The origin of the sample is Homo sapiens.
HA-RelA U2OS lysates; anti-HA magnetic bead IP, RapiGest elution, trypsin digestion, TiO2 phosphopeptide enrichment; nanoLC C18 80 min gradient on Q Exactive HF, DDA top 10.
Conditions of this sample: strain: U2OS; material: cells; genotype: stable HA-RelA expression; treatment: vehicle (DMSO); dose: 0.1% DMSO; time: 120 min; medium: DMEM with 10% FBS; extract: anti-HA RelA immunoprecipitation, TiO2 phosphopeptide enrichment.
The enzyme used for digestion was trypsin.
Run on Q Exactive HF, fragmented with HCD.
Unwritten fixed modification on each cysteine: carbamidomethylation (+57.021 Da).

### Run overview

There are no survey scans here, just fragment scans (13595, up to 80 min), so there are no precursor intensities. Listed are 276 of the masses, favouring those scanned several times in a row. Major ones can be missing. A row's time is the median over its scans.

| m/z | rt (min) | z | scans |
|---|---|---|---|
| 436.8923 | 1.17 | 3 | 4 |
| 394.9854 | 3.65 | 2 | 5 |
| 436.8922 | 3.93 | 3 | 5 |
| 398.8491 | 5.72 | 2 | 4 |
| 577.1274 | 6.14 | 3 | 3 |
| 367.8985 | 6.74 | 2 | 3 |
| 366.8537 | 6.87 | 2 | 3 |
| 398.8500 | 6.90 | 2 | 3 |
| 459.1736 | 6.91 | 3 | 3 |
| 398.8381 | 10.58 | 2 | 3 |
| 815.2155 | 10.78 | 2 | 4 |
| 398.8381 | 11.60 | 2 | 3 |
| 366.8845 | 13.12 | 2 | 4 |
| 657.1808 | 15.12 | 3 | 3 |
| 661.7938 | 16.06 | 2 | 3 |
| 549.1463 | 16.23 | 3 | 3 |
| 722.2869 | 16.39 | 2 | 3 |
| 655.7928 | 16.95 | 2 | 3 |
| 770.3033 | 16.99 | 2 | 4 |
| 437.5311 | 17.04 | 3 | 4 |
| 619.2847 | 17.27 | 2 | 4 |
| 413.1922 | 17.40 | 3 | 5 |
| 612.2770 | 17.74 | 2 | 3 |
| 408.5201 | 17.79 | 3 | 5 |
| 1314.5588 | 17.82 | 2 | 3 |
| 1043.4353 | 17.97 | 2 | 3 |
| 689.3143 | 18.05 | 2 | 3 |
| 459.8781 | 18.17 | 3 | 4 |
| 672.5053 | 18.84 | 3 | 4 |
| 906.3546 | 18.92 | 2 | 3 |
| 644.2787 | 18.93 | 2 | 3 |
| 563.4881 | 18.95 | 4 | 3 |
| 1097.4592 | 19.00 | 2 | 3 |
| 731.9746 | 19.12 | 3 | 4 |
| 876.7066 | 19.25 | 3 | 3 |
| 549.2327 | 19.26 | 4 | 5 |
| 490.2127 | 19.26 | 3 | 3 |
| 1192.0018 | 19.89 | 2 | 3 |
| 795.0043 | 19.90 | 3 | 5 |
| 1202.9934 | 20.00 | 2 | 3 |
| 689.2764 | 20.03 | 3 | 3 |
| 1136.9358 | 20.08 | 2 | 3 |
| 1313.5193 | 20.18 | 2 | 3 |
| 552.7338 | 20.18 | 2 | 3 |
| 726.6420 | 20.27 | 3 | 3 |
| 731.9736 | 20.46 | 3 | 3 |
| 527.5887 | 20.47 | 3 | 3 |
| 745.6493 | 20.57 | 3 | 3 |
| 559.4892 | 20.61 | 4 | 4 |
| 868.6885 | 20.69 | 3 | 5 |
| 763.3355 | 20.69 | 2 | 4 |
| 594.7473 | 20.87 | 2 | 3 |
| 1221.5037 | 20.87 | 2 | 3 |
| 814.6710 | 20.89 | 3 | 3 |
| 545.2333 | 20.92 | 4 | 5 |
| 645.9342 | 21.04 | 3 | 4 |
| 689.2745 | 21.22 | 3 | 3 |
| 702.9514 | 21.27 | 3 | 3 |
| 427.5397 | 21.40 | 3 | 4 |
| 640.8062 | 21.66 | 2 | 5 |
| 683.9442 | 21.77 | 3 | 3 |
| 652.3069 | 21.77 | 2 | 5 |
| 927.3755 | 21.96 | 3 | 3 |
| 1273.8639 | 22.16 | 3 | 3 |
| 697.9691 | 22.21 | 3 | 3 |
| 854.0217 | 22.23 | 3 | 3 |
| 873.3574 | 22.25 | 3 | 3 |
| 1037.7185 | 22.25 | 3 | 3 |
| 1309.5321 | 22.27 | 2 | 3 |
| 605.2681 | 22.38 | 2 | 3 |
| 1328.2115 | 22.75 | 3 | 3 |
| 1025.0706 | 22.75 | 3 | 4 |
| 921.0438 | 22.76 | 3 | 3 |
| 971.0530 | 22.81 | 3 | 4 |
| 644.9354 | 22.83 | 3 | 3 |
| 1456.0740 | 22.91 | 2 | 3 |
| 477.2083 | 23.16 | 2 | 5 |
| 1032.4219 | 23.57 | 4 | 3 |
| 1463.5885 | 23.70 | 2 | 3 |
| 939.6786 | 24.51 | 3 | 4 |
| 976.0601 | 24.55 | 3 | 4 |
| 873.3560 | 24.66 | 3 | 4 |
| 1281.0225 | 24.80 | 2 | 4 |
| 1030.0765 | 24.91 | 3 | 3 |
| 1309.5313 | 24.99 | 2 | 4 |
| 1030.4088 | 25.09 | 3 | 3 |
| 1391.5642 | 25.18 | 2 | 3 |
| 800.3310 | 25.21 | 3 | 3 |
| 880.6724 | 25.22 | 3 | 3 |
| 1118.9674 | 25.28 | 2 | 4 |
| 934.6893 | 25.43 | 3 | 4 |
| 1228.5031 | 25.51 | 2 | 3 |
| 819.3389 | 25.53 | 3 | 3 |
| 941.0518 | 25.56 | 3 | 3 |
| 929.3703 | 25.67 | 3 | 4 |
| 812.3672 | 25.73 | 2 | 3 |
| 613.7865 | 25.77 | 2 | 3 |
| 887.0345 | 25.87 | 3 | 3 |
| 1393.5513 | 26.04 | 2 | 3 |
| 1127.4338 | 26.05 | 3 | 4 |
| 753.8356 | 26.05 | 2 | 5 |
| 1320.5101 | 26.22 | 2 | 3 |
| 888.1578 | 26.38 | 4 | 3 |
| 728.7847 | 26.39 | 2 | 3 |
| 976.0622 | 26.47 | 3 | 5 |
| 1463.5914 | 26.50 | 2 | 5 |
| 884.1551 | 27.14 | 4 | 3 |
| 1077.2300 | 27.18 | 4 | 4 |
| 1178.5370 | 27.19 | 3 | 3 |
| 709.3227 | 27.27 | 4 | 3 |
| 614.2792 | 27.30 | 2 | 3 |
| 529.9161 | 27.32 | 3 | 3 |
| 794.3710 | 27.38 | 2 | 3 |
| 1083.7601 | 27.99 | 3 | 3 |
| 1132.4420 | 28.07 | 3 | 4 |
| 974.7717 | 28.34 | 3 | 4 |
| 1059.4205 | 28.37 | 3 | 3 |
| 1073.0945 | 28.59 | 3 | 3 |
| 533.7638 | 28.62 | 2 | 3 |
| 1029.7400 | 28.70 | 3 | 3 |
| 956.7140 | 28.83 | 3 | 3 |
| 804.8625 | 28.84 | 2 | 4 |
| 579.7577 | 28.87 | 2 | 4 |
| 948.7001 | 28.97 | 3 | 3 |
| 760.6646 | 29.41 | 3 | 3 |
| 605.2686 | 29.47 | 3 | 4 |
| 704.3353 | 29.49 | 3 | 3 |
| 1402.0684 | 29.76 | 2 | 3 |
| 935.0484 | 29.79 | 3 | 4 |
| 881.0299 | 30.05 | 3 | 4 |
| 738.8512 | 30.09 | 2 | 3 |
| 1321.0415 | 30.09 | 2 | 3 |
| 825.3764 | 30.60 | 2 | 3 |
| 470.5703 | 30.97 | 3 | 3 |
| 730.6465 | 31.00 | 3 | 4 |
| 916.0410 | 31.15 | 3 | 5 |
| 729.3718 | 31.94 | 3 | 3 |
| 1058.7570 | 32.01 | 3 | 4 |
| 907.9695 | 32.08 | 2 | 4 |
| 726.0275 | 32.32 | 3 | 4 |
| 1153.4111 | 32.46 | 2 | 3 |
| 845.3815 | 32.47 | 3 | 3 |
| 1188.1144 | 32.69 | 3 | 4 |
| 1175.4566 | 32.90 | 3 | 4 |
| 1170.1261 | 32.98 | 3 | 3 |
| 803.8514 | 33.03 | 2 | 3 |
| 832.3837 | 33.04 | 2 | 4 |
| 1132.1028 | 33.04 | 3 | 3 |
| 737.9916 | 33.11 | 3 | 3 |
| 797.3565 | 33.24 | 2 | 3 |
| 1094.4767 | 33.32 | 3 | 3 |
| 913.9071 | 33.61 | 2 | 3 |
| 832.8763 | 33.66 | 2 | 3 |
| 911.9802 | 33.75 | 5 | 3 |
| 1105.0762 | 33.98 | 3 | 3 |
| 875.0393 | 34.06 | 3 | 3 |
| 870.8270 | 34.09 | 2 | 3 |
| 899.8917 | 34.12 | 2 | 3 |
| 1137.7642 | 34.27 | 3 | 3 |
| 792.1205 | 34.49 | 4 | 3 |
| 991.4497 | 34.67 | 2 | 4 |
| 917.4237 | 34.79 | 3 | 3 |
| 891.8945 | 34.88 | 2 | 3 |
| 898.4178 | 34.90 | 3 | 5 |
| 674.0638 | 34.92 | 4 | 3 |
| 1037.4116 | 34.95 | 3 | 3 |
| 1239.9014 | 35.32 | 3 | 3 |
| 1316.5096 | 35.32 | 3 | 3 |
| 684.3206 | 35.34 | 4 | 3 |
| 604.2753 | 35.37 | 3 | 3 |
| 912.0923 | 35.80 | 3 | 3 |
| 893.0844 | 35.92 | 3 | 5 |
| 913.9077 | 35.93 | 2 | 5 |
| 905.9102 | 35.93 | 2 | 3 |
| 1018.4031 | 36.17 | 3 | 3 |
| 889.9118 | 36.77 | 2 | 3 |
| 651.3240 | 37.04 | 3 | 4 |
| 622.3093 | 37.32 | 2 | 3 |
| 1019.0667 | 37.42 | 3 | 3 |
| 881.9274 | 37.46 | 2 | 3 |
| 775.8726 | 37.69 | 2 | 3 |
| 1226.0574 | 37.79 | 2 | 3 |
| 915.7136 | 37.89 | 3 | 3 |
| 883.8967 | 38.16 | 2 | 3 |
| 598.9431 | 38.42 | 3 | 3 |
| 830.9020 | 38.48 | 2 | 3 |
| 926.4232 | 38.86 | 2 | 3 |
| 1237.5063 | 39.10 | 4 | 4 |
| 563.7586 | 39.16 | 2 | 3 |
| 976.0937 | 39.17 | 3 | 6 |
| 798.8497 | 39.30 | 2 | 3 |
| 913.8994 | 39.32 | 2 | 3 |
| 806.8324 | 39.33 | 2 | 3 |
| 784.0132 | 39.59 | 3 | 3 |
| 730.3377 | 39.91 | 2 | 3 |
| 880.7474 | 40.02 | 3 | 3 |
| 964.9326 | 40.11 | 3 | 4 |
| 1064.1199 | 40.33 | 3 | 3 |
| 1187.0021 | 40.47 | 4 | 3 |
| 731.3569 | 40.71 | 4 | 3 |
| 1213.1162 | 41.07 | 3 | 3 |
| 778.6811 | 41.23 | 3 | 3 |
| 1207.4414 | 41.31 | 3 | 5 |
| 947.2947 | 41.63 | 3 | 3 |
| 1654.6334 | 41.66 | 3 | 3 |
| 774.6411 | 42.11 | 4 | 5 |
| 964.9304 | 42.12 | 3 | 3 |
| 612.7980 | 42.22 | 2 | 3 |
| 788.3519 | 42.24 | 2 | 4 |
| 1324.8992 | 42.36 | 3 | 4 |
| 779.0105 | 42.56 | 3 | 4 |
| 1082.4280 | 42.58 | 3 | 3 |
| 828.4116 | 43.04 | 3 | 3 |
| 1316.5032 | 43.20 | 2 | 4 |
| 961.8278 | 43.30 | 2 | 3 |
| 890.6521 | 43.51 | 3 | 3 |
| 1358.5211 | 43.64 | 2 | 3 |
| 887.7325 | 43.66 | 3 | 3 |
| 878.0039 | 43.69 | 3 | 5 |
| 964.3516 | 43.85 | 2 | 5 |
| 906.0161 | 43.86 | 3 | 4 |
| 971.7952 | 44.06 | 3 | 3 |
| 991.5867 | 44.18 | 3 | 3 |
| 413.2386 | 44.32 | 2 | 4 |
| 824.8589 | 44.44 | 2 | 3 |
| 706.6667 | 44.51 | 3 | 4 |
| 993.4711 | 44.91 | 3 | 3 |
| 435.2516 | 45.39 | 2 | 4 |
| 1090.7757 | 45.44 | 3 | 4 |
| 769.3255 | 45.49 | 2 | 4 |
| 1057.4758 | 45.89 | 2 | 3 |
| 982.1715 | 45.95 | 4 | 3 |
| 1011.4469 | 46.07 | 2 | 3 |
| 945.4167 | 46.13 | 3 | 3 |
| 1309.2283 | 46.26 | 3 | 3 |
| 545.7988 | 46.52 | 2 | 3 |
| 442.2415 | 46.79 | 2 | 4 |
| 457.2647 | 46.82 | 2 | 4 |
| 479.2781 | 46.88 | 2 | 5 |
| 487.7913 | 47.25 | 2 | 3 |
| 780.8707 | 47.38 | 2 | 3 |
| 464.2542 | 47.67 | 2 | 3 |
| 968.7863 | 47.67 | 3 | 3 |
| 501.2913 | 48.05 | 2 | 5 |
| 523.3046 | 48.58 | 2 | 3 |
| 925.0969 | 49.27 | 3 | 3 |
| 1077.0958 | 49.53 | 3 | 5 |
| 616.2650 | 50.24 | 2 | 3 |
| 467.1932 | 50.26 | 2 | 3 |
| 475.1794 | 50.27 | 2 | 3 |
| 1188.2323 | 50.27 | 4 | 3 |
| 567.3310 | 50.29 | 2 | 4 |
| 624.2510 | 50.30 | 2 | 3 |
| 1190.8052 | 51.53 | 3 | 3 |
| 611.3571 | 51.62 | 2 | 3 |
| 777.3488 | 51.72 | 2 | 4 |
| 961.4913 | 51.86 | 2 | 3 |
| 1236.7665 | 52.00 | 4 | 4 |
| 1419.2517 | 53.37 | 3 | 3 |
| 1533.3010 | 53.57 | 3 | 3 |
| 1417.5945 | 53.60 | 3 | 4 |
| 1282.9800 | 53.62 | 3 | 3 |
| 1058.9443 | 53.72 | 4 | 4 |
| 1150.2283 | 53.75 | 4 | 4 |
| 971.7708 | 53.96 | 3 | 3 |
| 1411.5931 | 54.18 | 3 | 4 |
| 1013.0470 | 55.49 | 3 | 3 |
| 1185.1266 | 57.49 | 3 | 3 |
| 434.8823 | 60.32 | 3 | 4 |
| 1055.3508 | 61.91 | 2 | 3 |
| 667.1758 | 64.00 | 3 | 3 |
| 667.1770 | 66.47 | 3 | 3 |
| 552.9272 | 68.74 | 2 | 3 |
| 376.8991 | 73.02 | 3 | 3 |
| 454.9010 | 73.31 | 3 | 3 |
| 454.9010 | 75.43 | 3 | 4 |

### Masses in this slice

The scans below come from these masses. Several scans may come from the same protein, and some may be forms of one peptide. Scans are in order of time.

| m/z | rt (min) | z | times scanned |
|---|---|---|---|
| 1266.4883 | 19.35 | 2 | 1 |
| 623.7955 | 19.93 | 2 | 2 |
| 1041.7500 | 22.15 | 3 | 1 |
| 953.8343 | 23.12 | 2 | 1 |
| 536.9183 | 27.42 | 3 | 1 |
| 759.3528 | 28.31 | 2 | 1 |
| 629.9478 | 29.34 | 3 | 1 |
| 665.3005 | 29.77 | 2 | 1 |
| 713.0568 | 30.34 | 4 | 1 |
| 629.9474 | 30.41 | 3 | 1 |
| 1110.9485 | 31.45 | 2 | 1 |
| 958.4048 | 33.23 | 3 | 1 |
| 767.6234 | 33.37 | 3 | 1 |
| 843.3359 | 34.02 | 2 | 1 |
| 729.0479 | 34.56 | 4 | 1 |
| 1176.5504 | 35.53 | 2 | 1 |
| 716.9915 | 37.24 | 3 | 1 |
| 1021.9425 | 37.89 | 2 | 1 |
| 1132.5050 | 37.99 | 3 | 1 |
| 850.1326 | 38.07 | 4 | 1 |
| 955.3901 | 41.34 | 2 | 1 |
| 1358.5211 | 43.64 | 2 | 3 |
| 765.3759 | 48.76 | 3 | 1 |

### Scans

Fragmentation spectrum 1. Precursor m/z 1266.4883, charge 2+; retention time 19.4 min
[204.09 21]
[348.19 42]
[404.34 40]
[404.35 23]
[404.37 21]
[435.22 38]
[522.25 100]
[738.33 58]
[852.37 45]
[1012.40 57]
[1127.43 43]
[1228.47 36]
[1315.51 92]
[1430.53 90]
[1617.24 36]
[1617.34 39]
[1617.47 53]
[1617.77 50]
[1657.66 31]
Ions assigned:
  348.19 y4
  435.22 y5
  522.25 y6
  738.33 y8
  852.37 y9
  1012.40 y10
  1127.43 y11
  1228.47 y12
  1315.51 y13
  1430.53 y14
  1657.66 y16
Top candidate: GGGAGGNSDSDNLDSTDCNSESSSGGK
Match probability: 90%

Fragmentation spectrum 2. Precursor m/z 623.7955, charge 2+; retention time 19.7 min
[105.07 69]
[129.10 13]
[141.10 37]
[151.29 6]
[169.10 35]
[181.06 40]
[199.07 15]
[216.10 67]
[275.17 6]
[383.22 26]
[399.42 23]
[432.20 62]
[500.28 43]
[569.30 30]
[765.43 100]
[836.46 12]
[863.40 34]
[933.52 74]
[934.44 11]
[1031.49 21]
Ions assigned:
  129.10 y1-H2O
  141.10 int. PA-CO
  169.10 int. PA
  199.07 b2-NH3
  216.10 b2
  275.17 y2
  383.22 y7-H3PO4++
  432.20 y7++
  500.28 y4
  569.30 y5-H3PO4
  765.43 y7-H3PO4
  836.46 y8-H3PO4
  863.40 y7
  933.52 y9-H3PO4
  934.44 y8
  1031.49 y9
Top candidate: SQPAPVS(ph)PQQK
Match probability: 99%

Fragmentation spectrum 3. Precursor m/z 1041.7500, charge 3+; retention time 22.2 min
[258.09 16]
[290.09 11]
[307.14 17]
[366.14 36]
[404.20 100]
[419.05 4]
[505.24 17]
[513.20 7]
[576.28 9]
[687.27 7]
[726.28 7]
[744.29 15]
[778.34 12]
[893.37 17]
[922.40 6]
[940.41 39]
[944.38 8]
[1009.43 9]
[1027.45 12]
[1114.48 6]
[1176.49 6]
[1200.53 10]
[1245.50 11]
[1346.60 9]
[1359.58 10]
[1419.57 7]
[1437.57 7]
Ions assigned:
  258.09 int. PC
  307.14 y2
  404.20 y3
  505.24 y4
  513.20 b5
  576.28 y5
  687.27 b7
  726.28 b8-H2O
  744.29 b8
  778.34 y7
  893.37 y8
  922.40 b10-H2O
  940.41 b10
  1009.43 b11-H2O
  1027.45 b11
  1114.48 b12
  1176.49 y11-H3PO4
  1359.58 b15
  1437.57 y14-H3PO4
Top candidate: HSSNSSSGPVSSSSATQSSSS(ph)DVDSDATPCK
Match probability: 50%
Lower-ranked matches: HSSNSSSGPVSSSSATQSS(ph)SSDVDSDATPCK (prob. 15%); HSSNSSSGPVSSSSATQSSS(ph)SDVDSDATPCK (prob. 15%); HSSNSSSGPVSSSSATQS(ph)SSSDVDSDATPCK (prob. 15%)

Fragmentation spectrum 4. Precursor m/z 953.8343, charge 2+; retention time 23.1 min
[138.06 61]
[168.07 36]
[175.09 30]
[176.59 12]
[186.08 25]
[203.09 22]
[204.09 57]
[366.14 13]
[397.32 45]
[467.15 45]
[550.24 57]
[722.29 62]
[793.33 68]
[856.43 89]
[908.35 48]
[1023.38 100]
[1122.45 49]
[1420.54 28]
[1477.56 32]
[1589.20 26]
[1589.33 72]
Ions assigned:
  175.09 a2
  203.09 b2
  550.24 y5
  722.29 y7
  793.33 y8
  908.35 y9
  1023.38 y10
  1122.45 y11
  1420.54 y15-H3PO4
  1477.56 y16-H3PO4
Top candidate: MAEGGS(ph)GDVDDAGDCSGAR
Match probability: 99%

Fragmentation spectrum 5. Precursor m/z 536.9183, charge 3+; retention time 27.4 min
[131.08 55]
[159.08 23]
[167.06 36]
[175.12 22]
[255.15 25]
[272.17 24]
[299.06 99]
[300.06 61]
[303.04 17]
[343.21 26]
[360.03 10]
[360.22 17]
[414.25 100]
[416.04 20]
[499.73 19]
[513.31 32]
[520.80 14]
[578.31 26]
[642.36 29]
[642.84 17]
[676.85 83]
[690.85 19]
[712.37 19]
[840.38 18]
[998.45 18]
Ions assigned:
  131.08 a2
  159.08 b2
  175.12 y1
  255.15 y2-NH3
  272.17 y2
  343.21 y3
  414.25 y4
  499.73 b9-H3PO4++
  513.31 y5
  520.80 y9++
  578.31 y10++
  642.36 y6
  676.85 y12-H3PO4++
  712.37 y13-H3PO4++
  998.45 b9-H3PO4
Top candidate: SAS(ph)QDRLEEVAAPR
Match probability: 99%

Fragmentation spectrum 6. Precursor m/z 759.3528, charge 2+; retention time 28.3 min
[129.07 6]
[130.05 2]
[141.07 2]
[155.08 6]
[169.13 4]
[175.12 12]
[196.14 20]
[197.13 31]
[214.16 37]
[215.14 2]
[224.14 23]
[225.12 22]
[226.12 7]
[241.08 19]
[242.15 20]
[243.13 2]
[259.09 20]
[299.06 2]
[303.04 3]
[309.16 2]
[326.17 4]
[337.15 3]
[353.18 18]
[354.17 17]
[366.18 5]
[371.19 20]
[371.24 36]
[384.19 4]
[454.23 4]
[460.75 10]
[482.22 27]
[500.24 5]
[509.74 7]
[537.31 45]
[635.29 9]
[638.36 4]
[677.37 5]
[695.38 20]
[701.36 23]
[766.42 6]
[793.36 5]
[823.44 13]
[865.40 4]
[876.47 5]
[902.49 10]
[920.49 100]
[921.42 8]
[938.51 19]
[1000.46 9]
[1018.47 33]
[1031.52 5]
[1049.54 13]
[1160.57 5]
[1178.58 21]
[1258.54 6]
Ions assigned:
  129.07 int. GA
  155.08 int. PG
  169.13 int. PV-CO
  175.12 y1
  197.13 int. PV
  214.16 a2
  215.14 int. LE-CO
  224.14 b2-H2O
  225.12 b2-NH3
  226.12 int. PGA
  241.08 int. EE-H2O
  242.15 b2
  243.13 int. LE
  259.09 int. EE
  353.18 b3-H2O
  354.17 b3-NH3
  371.19 b3
  371.24 y3
  384.19 int. PGAGT
  460.75 y10-H3PO4++
  482.22 b4-H2O
  500.24 b4
  509.74 y10++
  537.31 y5-H3PO4
  635.29 y5
  638.36 y6-H3PO4
  695.38 y7-H3PO4
  766.42 y8-H3PO4
  793.36 y7
  823.44 y9-H3PO4
  865.40 b9-H2O
  920.49 y10-H3PO4
  921.42 y9
  1000.46 y10-H2O
  1018.47 y10
  1049.54 y11-H3PO4
  1178.58 y12-H3PO4
  1258.54 y12-H2O
Top candidate: QLEEPGAGTPS(ph)PVR
Match probability: 99%

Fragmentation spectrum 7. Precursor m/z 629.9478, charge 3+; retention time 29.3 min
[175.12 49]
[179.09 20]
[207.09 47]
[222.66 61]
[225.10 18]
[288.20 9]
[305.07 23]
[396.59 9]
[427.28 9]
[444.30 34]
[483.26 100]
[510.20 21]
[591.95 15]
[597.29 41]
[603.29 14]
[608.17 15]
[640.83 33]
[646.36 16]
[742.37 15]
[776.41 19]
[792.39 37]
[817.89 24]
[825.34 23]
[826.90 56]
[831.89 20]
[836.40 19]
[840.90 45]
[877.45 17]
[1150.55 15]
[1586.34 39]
Ions assigned:
  175.12 y1
  207.09 b2-H3PO4
  222.66 y3++
  305.07 b2
  427.28 y3-NH3
  444.30 y3
  483.26 y8++
  510.20 b5-H3PO4
  597.29 parent-H3PO4+++
  608.17 b5
  640.83 y11++
  646.36 y5
  776.41 y6-NH3
  792.39 y14++
  825.34 b8-H3PO4
  826.90 y15-H3PO4++
  877.45 y7-NH3
  1150.55 y10-NH3
Top candidate: HS(ph)TSDLSDATFSDIRR
Match probability: 80%
Lower-ranked matches: HSTS(ph)DLSDATFSDIRR (prob. 5%); anything else (prob. 15%)

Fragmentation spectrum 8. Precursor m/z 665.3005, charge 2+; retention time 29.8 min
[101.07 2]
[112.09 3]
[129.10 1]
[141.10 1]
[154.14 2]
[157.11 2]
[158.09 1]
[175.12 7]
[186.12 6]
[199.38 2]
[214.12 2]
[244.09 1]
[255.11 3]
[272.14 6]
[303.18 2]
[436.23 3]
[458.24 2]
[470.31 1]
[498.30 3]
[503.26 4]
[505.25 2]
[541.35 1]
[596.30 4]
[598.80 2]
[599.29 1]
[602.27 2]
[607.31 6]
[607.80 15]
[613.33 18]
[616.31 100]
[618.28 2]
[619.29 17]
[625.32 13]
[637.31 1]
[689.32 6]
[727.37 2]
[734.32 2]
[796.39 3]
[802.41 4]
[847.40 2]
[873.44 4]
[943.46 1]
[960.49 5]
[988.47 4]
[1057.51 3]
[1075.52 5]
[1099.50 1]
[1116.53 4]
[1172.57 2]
Ions assigned:
  112.09 imm. R-NH3
  157.11 y1-H2O
  158.09 y1-NH3
  175.12 y1
  255.11 b2-NH3
  272.14 b2
  436.23 y3
  470.31 a4
  498.30 b4
  505.25 y4-H3PO4
  596.30 b5-NH3
  613.33 b5
  616.31 parent-H3PO4++
  619.29 y5-H3PO4
  727.37 b6
  734.32 y6-H3PO4
  796.39 b7-H3PO4
  847.40 y7-H3PO4
  943.46 b8-H3PO4
  960.49 y8-H3PO4
  1057.51 b9-H3PO4
  1075.52 y9-H3PO4
Top candidate: RDLIDNS(ph)FNR
Match probability: 99%

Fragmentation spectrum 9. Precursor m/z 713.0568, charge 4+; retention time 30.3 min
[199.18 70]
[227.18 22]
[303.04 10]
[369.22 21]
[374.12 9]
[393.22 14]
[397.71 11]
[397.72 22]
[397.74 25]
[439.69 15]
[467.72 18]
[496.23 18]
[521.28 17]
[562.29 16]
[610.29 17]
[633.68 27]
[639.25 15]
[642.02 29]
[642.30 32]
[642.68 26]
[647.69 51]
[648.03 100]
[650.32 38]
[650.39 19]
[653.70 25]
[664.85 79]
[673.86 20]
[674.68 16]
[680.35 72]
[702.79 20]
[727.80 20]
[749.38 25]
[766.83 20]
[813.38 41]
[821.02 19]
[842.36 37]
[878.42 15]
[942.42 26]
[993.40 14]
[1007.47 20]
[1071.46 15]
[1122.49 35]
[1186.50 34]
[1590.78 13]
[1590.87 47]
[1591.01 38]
Ions assigned:
  199.18 a2
  227.18 b2
  374.12 int. DEE
  393.22 y3
  467.72 b8-H3PO4++
  496.23 b9-H3PO4++
  521.28 y4
  610.29 b11-H3PO4++
  650.32 y5
  702.79 b12++
  749.38 y6-CH4SO
  766.83 y12++
  813.38 y6
  878.42 y7-CH4SO
  942.42 y7
  1007.47 y8-CH4SO
  1071.46 y8
  1122.49 y9-CH4SO
  1186.50 y9
Top candidate: LLDDRHDS(ph)GLDSMKDEEYEQM(ox)VK
Match probability: 99%

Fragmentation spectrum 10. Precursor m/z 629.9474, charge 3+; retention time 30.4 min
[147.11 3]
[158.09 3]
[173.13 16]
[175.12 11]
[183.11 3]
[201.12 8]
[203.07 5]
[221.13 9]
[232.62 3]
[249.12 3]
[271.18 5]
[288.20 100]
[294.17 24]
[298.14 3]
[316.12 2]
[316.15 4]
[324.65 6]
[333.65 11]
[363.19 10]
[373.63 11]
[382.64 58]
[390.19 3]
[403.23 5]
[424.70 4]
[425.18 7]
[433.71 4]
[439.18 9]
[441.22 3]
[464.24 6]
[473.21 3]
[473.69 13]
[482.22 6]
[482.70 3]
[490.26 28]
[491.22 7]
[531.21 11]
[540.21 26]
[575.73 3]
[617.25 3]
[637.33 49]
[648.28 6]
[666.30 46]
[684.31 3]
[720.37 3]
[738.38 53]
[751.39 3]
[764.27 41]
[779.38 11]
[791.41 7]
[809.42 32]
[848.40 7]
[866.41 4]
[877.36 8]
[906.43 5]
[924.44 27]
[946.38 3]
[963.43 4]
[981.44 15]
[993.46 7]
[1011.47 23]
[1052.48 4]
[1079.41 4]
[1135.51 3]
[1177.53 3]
Ions assigned:
  158.09 y1-NH3
  173.13 int. LS-CO
  175.12 y1
  183.11 int. LS-H2O
  201.12 int. LS
  203.07 int. SD
  221.13 int. TF-CO
  232.62 b4-H3PO4++
  249.12 int. TF
  271.18 y2-NH3
  288.20 y2
  294.17 b2
  298.14 int. SDL-H2O
  316.12 b5-H2O++
  316.15 int. SDL
  333.65 b6-H3PO4++
  363.19 b3-H3PO4
  373.63 b6-H2O++
  382.64 b6++
  390.19 b7-H3PO4++
  403.23 y3
  433.71 b8-H3PO4++
  439.18 b7++
  464.24 b4-H3PO4
  473.69 b8-H2O++
  482.70 b8++
  490.26 y4
  491.22 b9-H3PO4++
  531.21 b9-H2O++
  540.21 b9++
  575.73 b10++
  617.25 b11-H2O++
  637.33 y5
  666.30 b6-H3PO4
  720.37 y6-H2O
  738.38 y6
  764.27 b6
  779.38 b7-H3PO4
  791.41 y7-H2O
  809.42 y7
  866.41 b8-H3PO4
  877.36 b7
  906.43 y8-H2O
  924.44 y8
  946.38 b8-H2O
  981.44 b9-H3PO4
  993.46 y9-H2O
  1011.47 y9
  1052.48 b10-H3PO4
  1079.41 b9
Top candidate: RHS(ph)TSDLSDATFSDIR
Match probability: 75%
Lower-ranked matches: RHST(ph)SDLSDATFSDIR (prob. 15%); RHSTS(ph)DLSDATFSDIR (prob. 5%)

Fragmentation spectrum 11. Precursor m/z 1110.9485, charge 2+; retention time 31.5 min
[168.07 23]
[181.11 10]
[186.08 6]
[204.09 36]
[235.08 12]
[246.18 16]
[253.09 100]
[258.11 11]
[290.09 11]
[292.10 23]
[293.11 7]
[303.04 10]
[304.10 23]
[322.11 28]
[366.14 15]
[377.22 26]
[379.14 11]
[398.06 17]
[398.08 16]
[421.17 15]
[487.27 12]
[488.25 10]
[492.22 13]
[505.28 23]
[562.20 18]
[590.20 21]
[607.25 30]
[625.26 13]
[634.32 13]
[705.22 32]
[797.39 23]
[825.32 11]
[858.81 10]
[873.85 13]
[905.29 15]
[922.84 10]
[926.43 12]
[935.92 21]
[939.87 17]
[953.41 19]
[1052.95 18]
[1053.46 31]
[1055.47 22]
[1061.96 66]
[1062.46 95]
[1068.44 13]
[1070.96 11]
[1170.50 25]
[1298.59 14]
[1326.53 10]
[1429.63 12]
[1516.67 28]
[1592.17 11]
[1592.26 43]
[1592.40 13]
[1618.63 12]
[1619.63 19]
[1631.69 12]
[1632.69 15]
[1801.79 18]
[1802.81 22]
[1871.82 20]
Ions assigned:
  235.08 b2-H2O
  246.18 y2
  253.09 b2
  258.11 int. EQ
  293.11 int. EY
  322.11 b3-H3PO4
  377.22 y3
  379.14 b4-H3PO4
  421.17 int. YEQ
  487.27 y4-H2O
  488.25 y4-NH3
  492.22 b5-H3PO4
  505.28 y4
  562.20 a5
  590.20 b5
  607.25 b6-H3PO4
  634.32 y5
  705.22 b6
  797.39 y6
  825.32 b8-H3PO4
  858.81 b14++
  873.85 b15-H3PO4++
  905.29 b8-H2O
  922.84 b15++
  926.43 y7
  935.92 y16-H3PO4++
  953.41 b9-H3PO4
  1055.47 y8
  1061.96 parent-H3PO4++
  1062.46 parent-H3PO4++ 13C
  1068.44 b10-H3PO4
  1170.50 y9
  1298.59 y10
  1326.53 b12-H3PO4
  1429.63 y11
  1516.67 y12
  1618.63 b14-H3PO4
  1619.63 b14-H3PO4 13C
  1631.69 y13
  1632.69 y13 13C
  1801.79 y15
  1802.81 y15 13C
Top candidate: HDS(ph)GLDSMKDEEYEQMVK
Match probability: 99%

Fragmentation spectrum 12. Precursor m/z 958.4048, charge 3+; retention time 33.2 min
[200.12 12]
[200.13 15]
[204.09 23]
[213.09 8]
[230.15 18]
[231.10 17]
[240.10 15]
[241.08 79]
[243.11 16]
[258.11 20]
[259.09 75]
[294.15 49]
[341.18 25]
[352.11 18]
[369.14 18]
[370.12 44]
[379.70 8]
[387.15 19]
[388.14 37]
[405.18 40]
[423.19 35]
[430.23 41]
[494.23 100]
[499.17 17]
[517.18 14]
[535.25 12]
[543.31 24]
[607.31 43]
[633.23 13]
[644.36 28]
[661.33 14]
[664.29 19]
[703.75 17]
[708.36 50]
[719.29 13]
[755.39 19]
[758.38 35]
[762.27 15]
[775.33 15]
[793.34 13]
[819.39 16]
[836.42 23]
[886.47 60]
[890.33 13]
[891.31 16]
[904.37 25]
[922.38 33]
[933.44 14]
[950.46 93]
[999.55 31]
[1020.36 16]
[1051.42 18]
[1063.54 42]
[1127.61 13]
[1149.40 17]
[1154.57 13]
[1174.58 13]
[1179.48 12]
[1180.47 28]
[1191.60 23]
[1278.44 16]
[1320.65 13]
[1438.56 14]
Ions assigned:
  230.15 y2-CH4SO
  231.10 int. EE-CO
  240.10 int. EQ-H2O
  241.08 int. EE-H2O
  243.11 int. NQ
  258.11 int. EQ
  259.09 int. EE
  294.15 y2
  369.14 int. EEQ-H2O
  370.12 int. EEE-H2O
  387.15 int. EEQ
  388.14 int. EEE
  405.18 y3-H2O
  423.19 y3
  430.23 y4-CH4SO
  494.23 y4
  517.18 int. EEEE
  543.31 y5-CH4SO
  607.31 y5
  633.23 b5-NH3
  644.36 y6-CH4SO
  703.75 b11-H2O++
  708.36 y6
  762.27 b6-NH3
  819.39 y7-NH3
  836.42 y7
  886.47 y8-CH4SO
  890.33 b7-H2O
  891.31 b7-NH3
  933.44 y8-NH3
  950.46 y8
  999.55 y9-CH4SO
  1020.36 b8-NH3
  1063.54 y9
  1127.61 y10-CH4SO
  1149.40 b9-NH3
  1174.58 y10-NH3
  1191.60 y10
  1278.44 b10-NH3
  1320.65 y11
Top candidate: QPS(ph)KEEEEEEEEEQLNQTLAEM(ox)K
Match probability: 90%

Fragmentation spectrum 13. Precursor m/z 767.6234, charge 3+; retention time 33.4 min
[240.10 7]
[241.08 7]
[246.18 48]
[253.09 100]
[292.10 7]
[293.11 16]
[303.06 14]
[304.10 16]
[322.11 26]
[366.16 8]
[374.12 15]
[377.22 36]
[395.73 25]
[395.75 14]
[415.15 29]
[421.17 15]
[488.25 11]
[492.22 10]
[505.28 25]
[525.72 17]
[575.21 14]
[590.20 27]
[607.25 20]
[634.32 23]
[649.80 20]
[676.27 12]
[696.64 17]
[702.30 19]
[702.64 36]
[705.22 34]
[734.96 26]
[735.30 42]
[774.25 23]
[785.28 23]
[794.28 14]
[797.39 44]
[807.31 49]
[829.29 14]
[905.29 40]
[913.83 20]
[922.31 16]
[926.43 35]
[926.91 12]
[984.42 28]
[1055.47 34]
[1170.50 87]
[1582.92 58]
Compared with scan 11, the neutral mass is about 79.97 Da heavier. Recurring here: that scan's y2, y3, y4, y5, y6, y7, y8 and y9.
Ions assigned:
  246.18 y2
  253.09 b2
  293.11 int. EY
  322.11 b3-H3PO4
  374.12 int. DEE
  377.22 y3
  421.17 int. YEQ
  488.25 y4-NH3
  492.22 b5-H3PO4
  505.28 y4
  590.20 b5
  607.25 b6-H3PO4
  634.32 y5
  649.80 y10++
  705.22 b6
  734.96 parent-H3PO4+++
  735.30 parent-H3PO4+++ 13C
  774.25 b7-H3PO4
  785.28 b13-H3PO4++
  797.39 y6
  905.29 b8-H3PO4
  913.83 b15-H3PO4++
  926.43 y7
  1055.47 y8
  1170.50 y9
Top candidate: HDS(ph)GLDS(ph)MKDEEYEQMVK
Match probability: 99%

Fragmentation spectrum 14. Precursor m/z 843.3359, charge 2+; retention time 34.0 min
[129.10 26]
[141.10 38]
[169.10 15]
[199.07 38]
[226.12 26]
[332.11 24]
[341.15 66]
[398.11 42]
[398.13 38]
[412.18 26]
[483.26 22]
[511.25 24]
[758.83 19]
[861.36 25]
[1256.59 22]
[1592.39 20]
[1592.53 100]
Ions assigned:
  141.10 a2
  169.10 b2
  332.11 y3-H3PO4
  341.15 int. PQD
  412.18 b4
  483.26 a5
  511.25 b5
  758.83 y13-H3PO4++
  1256.59 b11
Top candidate: APQDVEMKDLEDES(ph)
Match probability: 90%

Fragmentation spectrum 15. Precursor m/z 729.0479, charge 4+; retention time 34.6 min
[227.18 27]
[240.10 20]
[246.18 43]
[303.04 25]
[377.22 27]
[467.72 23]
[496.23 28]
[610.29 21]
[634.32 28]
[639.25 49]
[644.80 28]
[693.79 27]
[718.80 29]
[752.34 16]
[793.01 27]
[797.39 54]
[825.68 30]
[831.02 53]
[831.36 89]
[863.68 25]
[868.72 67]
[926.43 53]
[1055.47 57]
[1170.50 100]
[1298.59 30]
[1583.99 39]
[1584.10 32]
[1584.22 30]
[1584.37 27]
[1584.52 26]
Against scan 13, the neutral mass is about 612.31 Da heavier. Recurring here: that scan's y2, y3, y5, y6, y7, y8 and y9.
Ions assigned:
  227.18 b2
  246.18 y2
  377.22 y3
  467.72 b8-H3PO4++
  496.23 b9-H3PO4++
  610.29 b11-H3PO4++
  634.32 y5
  693.79 b12-H3PO4++
  797.39 y6
  926.43 y7
  1055.47 y8
  1170.50 y9
  1298.59 y10
Top candidate: LLDDRHDS(ph)GLDS(ph)MKDEEYEQMVK
Match probability: 99%

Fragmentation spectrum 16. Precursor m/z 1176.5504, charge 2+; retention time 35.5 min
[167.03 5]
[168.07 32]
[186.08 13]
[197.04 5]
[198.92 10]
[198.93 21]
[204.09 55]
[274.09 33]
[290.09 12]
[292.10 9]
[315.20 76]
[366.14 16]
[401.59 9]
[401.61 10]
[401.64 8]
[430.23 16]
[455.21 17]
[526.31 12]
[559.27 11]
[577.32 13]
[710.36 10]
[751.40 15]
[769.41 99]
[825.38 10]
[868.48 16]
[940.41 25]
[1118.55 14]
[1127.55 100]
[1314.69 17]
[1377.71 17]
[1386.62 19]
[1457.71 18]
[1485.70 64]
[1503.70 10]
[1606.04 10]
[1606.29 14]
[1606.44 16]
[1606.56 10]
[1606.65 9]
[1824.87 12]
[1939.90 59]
Ions assigned:
  315.20 y3
  430.23 y4
  455.21 int. PIED
  526.31 b5
  559.27 y5
  710.36 b7-H3PO4
  751.40 y7-H2O
  769.41 y7
  825.38 b8-H3PO4
  868.48 y8
  940.41 b9-H3PO4
  1127.55 parent-H3PO4++
  1314.69 y12
  1386.62 b13-H3PO4
  1485.70 b14-H3PO4
  1824.87 b17-H3PO4
  1939.90 b18-H3PO4
Top candidate: SRGPKS(ph)DDDGFEIVPIEDPAK
Match probability: 80%
Lower-ranked matches: S(ph)RGPKSDDDGFEIVPIEDPAK (prob. 10%)

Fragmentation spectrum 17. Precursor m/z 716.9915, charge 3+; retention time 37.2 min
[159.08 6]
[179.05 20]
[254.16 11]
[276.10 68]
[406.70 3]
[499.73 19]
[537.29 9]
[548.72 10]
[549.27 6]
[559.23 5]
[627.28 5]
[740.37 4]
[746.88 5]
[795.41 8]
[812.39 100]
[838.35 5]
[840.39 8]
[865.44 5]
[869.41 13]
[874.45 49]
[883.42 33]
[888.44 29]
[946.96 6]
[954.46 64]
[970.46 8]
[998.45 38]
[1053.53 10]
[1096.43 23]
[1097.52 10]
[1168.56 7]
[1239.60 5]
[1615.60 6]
Compared with scan 5, this peptide measures about 540.22 Da heavier. Recurring here: that scan's b2. Moved by the same mass: scan 5's y2 to 812.39 (y6 here), y3 to 883.42 (y7 here), y4 to 954.46 (y8 here), y5 to 1053.53 (y9 here).
Ions assigned:
  159.08 b2
  179.05 y1
  254.16 int. PR
  276.10 y2
  406.70 y6++
  499.73 b9-H3PO4++
  537.29 int. PRPW
  548.72 b9++
  549.27 b10-H3PO4++
  559.23 y4
  627.28 b6-H3PO4
  740.37 b7-H3PO4
  746.88 b14-H3PO4++
  795.41 b15-H3PO4++
  812.39 y6
  838.35 b7
  869.41 b8-H3PO4
  883.42 y7
  888.44 b16-H3PO4++
  946.96 y16-H3PO4++
  954.46 y8
  998.45 b9-H3PO4
  1053.53 y9
  1096.43 b9
  1097.52 b10-H3PO4
  1168.56 b11-H3PO4
  1239.60 b12-H3PO4
Top candidate: SAS(ph)QDRLEEVAAPRPWPC
Match probability: 98%

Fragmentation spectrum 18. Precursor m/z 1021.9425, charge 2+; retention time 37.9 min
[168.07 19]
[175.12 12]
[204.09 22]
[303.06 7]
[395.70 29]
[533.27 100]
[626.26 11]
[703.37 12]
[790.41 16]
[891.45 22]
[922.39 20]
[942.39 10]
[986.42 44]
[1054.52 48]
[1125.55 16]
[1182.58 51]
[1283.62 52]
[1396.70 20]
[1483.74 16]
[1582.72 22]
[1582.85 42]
Ions assigned:
  175.12 y1
  533.27 y5
  703.37 y7
  790.41 y8
  891.45 y9
  1054.52 y10
  1125.55 y11
  1182.58 y12
  1283.62 y13
  1396.70 y14
  1483.74 y15
Top candidate: SSS(ph)MSSLTGAYTSGIPSSSR
Match probability: 35%
Lower-ranked matches: SS(ph)SMSSLTGAYTSGIPSSSR (prob. 30%); S(ph)SSMSSLTGAYTSGIPSSSR (prob. 20%); SSSMS(ph)SLTGAYTSGIPSSSR (prob. 10%)

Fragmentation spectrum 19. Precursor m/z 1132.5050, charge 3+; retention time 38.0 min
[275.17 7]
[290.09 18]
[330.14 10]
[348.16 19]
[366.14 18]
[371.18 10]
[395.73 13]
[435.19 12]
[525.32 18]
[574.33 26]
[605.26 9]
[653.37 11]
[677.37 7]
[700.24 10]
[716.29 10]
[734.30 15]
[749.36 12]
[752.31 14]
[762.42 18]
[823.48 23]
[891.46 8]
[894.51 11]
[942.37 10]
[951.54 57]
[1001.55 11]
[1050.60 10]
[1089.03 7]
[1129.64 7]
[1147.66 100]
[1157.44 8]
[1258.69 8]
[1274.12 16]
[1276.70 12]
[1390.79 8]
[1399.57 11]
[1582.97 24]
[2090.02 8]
Ions assigned:
  275.17 y2
  330.14 b3-H2O
  348.16 b3
  371.18 int. PLC
  435.19 b4
  525.32 y4
  574.33 y11++
  605.26 b6-H2O
  653.37 y5
  734.30 b7-H2O
  752.31 b7
  823.48 y7
  894.51 y8
  951.54 y9
  1050.60 y10
  1147.66 y11
  1258.69 y12-H2O
  1276.70 y12
  2090.02 y20-NH3
Top candidate: SPYSSTEPLCS(ph)PSESDSDLEPVGAGIQHLQK
Match probability: 75%
Lower-ranked matches: SPYSSTEPLCSPSESDS(ph)DLEPVGAGIQHLQK (prob. 5%); SPYSSTEPLCSPSES(ph)DSDLEPVGAGIQHLQK (prob. 5%); anything else (prob. 15%)

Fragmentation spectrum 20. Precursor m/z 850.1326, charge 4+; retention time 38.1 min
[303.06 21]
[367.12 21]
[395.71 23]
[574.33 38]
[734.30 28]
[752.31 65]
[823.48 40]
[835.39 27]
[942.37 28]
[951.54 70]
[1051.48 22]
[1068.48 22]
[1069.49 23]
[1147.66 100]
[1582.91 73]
Ions assigned:
  574.33 y11++
  734.30 b7-H2O
  752.31 b7
  823.48 y7
  951.54 y9
  1147.66 y11
Top candidate: SPYSSTEPLCS(ph)PSESDSDLEPVGAGIQHLQK as its M+2 isotope
Match probability: 35%
Lower-ranked matches: SPYSSTEPLCSPS(ph)ESDSDLEPVGAGIQHLQK as its M+2 isotope (prob. 10%); SPYSSTEPLCSPSES(ph)DSDLEPVGAGIQHLQK as its M+2 isotope (prob. 5%); SPYSSTEPLCSPSESDS(ph)DLEPVGAGIQHLQK as its M+2 isotope (prob. 5%); anything else (prob. 45%)

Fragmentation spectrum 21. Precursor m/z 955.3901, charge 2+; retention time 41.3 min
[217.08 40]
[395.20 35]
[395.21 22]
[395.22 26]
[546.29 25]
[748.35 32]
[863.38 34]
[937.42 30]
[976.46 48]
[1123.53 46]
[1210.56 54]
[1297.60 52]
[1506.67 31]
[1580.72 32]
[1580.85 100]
Ions assigned:
  217.08 b2
  546.29 y4
  748.35 y6
  863.38 y7
  976.46 y8
  1123.53 y9
  1210.56 y10
  1297.60 y11
Top candidate: TDAS(ph)SASSFLDSDELER
Match probability: 65%
Lower-ranked matches: TDASS(ph)ASSFLDSDELER (prob. 35%)

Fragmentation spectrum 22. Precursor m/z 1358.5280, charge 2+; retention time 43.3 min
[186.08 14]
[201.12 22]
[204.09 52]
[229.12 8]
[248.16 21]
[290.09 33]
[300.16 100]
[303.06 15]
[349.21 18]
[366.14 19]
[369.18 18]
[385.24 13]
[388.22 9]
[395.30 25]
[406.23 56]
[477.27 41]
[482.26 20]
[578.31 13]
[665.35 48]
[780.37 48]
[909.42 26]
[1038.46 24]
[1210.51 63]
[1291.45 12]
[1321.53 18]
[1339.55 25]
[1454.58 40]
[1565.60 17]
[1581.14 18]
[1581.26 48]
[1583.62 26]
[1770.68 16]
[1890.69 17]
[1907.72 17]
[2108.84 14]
Ions assigned:
  201.12 int. LD-CO
  229.12 int. LD
  248.16 y2
  300.16 b3
  349.21 y3
  388.22 y4-H2O
  406.23 y4
  477.27 y5
  482.26 b5-H3PO4
  578.31 y6
  665.35 y7
  780.37 y8
  909.42 y9
  1038.46 y10
  1210.51 y12
  1321.53 y13-H2O
  1339.55 y13
  1454.58 y14
  1565.60 y15-H2O
  1583.62 y15
Top candidate: ALDIS(ph)LS(ph)SGEEDEGDEEDSTAGTTK
Match probability: 40%
Lower-ranked matches: ALDIS(ph)LSS(ph)GEEDEGDEEDSTAGTTK (prob. 30%); ALDISLS(ph)S(ph)GEEDEGDEEDSTAGTTK (prob. 20%)

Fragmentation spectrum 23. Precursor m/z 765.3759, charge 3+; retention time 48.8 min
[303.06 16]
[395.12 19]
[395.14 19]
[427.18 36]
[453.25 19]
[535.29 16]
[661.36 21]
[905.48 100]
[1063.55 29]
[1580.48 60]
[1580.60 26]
Ions assigned:
  427.18 b4-H3PO4
  453.25 y8++
  661.36 y6
  905.48 y8
  1063.55 y10
Top candidate: S(ph)IEDLQPPSALSAPFTNSLAR
Match probability: 45%
Lower-ranked matches: SIEDLQPPS(ph)ALSAPFTNSLAR (prob. 10%); anything else (prob. 45%)

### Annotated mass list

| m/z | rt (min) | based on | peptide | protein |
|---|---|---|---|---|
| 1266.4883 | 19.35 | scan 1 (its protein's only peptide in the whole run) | GGGAGGNSDSDNLDSTDCNSESSSGGK | ANKHD1 (rests on one peptide) |
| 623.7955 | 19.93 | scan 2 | SQPAPVS(ph)PQQK | KLF10 |
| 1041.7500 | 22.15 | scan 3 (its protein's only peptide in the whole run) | HSSNSSSGPVSSSSATQSSSS(ph)DVDSDATPCK (site uncertain) | TENT4B (or a close relative) (rests on one peptide) |
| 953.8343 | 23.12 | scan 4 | MAEGGS(ph)GDVDDAGDCSGAR | ARMCX3 |
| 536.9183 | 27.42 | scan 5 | SAS(ph)QDRLEEVAAPR | ARHGAP23 |
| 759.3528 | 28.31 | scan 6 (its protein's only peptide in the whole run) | QLEEPGAGTPS(ph)PVR | NSUN5P2 (or a close relative) (rests on one peptide) |
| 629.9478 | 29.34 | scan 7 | HS(ph)TSDLSDATFSDIRR (site uncertain) | ARHGAP23 |
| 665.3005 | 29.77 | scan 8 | RDLIDNS(ph)FNR | FTSJ3 |
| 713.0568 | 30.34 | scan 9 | LLDDRHDS(ph)GLDSMKDEEYEQM(ox)VK | NFKBIA |
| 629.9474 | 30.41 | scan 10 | RHS(ph)TSDLSDATFSDIR (site uncertain) | ARHGAP23 |
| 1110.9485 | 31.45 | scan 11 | HDS(ph)GLDSMKDEEYEQMVK | NFKBIA |
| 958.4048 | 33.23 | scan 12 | QPS(ph)KEEEEEEEEEQLNQTLAEM(ox)K | FTSJ3 |
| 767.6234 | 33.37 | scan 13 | HDS(ph)GLDS(ph)MKDEEYEQMVK | NFKBIA |
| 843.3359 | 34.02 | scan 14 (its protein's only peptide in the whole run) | APQDVEMKDLEDES(ph) | C11orf98 (rests on one peptide) |
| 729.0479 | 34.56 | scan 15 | LLDDRHDS(ph)GLDS(ph)MKDEEYEQMVK | NFKBIA |
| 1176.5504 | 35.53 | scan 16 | SRGPKS(ph)DDDGFEIVPIEDPAK (site uncertain) | FTSJ3 |
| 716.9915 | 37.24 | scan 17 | SAS(ph)QDRLEEVAAPRPWPC | ARHGAP23 |
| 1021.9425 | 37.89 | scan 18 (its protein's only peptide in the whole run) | SSS(ph)MSSLTGAYTSGIPSSSR (site uncertain) | POM121C (rests on one peptide) |
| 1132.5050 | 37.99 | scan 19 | SPYSSTEPLCS(ph)PSESDSDLEPVGAGIQHLQK (site uncertain) | PIMREG |
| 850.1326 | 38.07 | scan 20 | SPYSSTEPLCS(ph)PSESDSDLEPVGAGIQHLQK as its M+2 isotope (only a guess) | PIMREG, if the peptide is right |
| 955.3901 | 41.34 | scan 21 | TDAS(ph)SASSFLDSDELER (site uncertain) | RBM39 |
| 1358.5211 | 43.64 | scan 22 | ALDIS(ph)LS(ph)SGEEDEGDEEDSTAGTTK (site uncertain) | FTSJ3 |
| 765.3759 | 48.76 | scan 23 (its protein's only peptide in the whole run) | S(ph)IEDLQPPSALSAPFTNSLAR (only a guess) | FMNL3, if the peptide is right (rests on one peptide) |

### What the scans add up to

- Scans 5, 7, 10 and 17: 4 peptides of Rho GTPase-activating protein 23 (ARHGAP23, Q9P227). These scans cover residues 314-331 and 675-691 of its 1491 residues.
- Scans 8, 12, 16 and 22: 4 peptides of pre-rRNA 2'-O-ribose RNA methyltransferase FTSJ3 (FTSJ3, Q8IY81). These scans cover residues 329-376, 639-659 and 682-691 of its 847 residues.
- Scans 9, 11, 13 and 15: 2 peptides of NF-kappa-B inhibitor alpha (NFKBIA, P25963). These scans cover residues 25-47 of its 317 residues.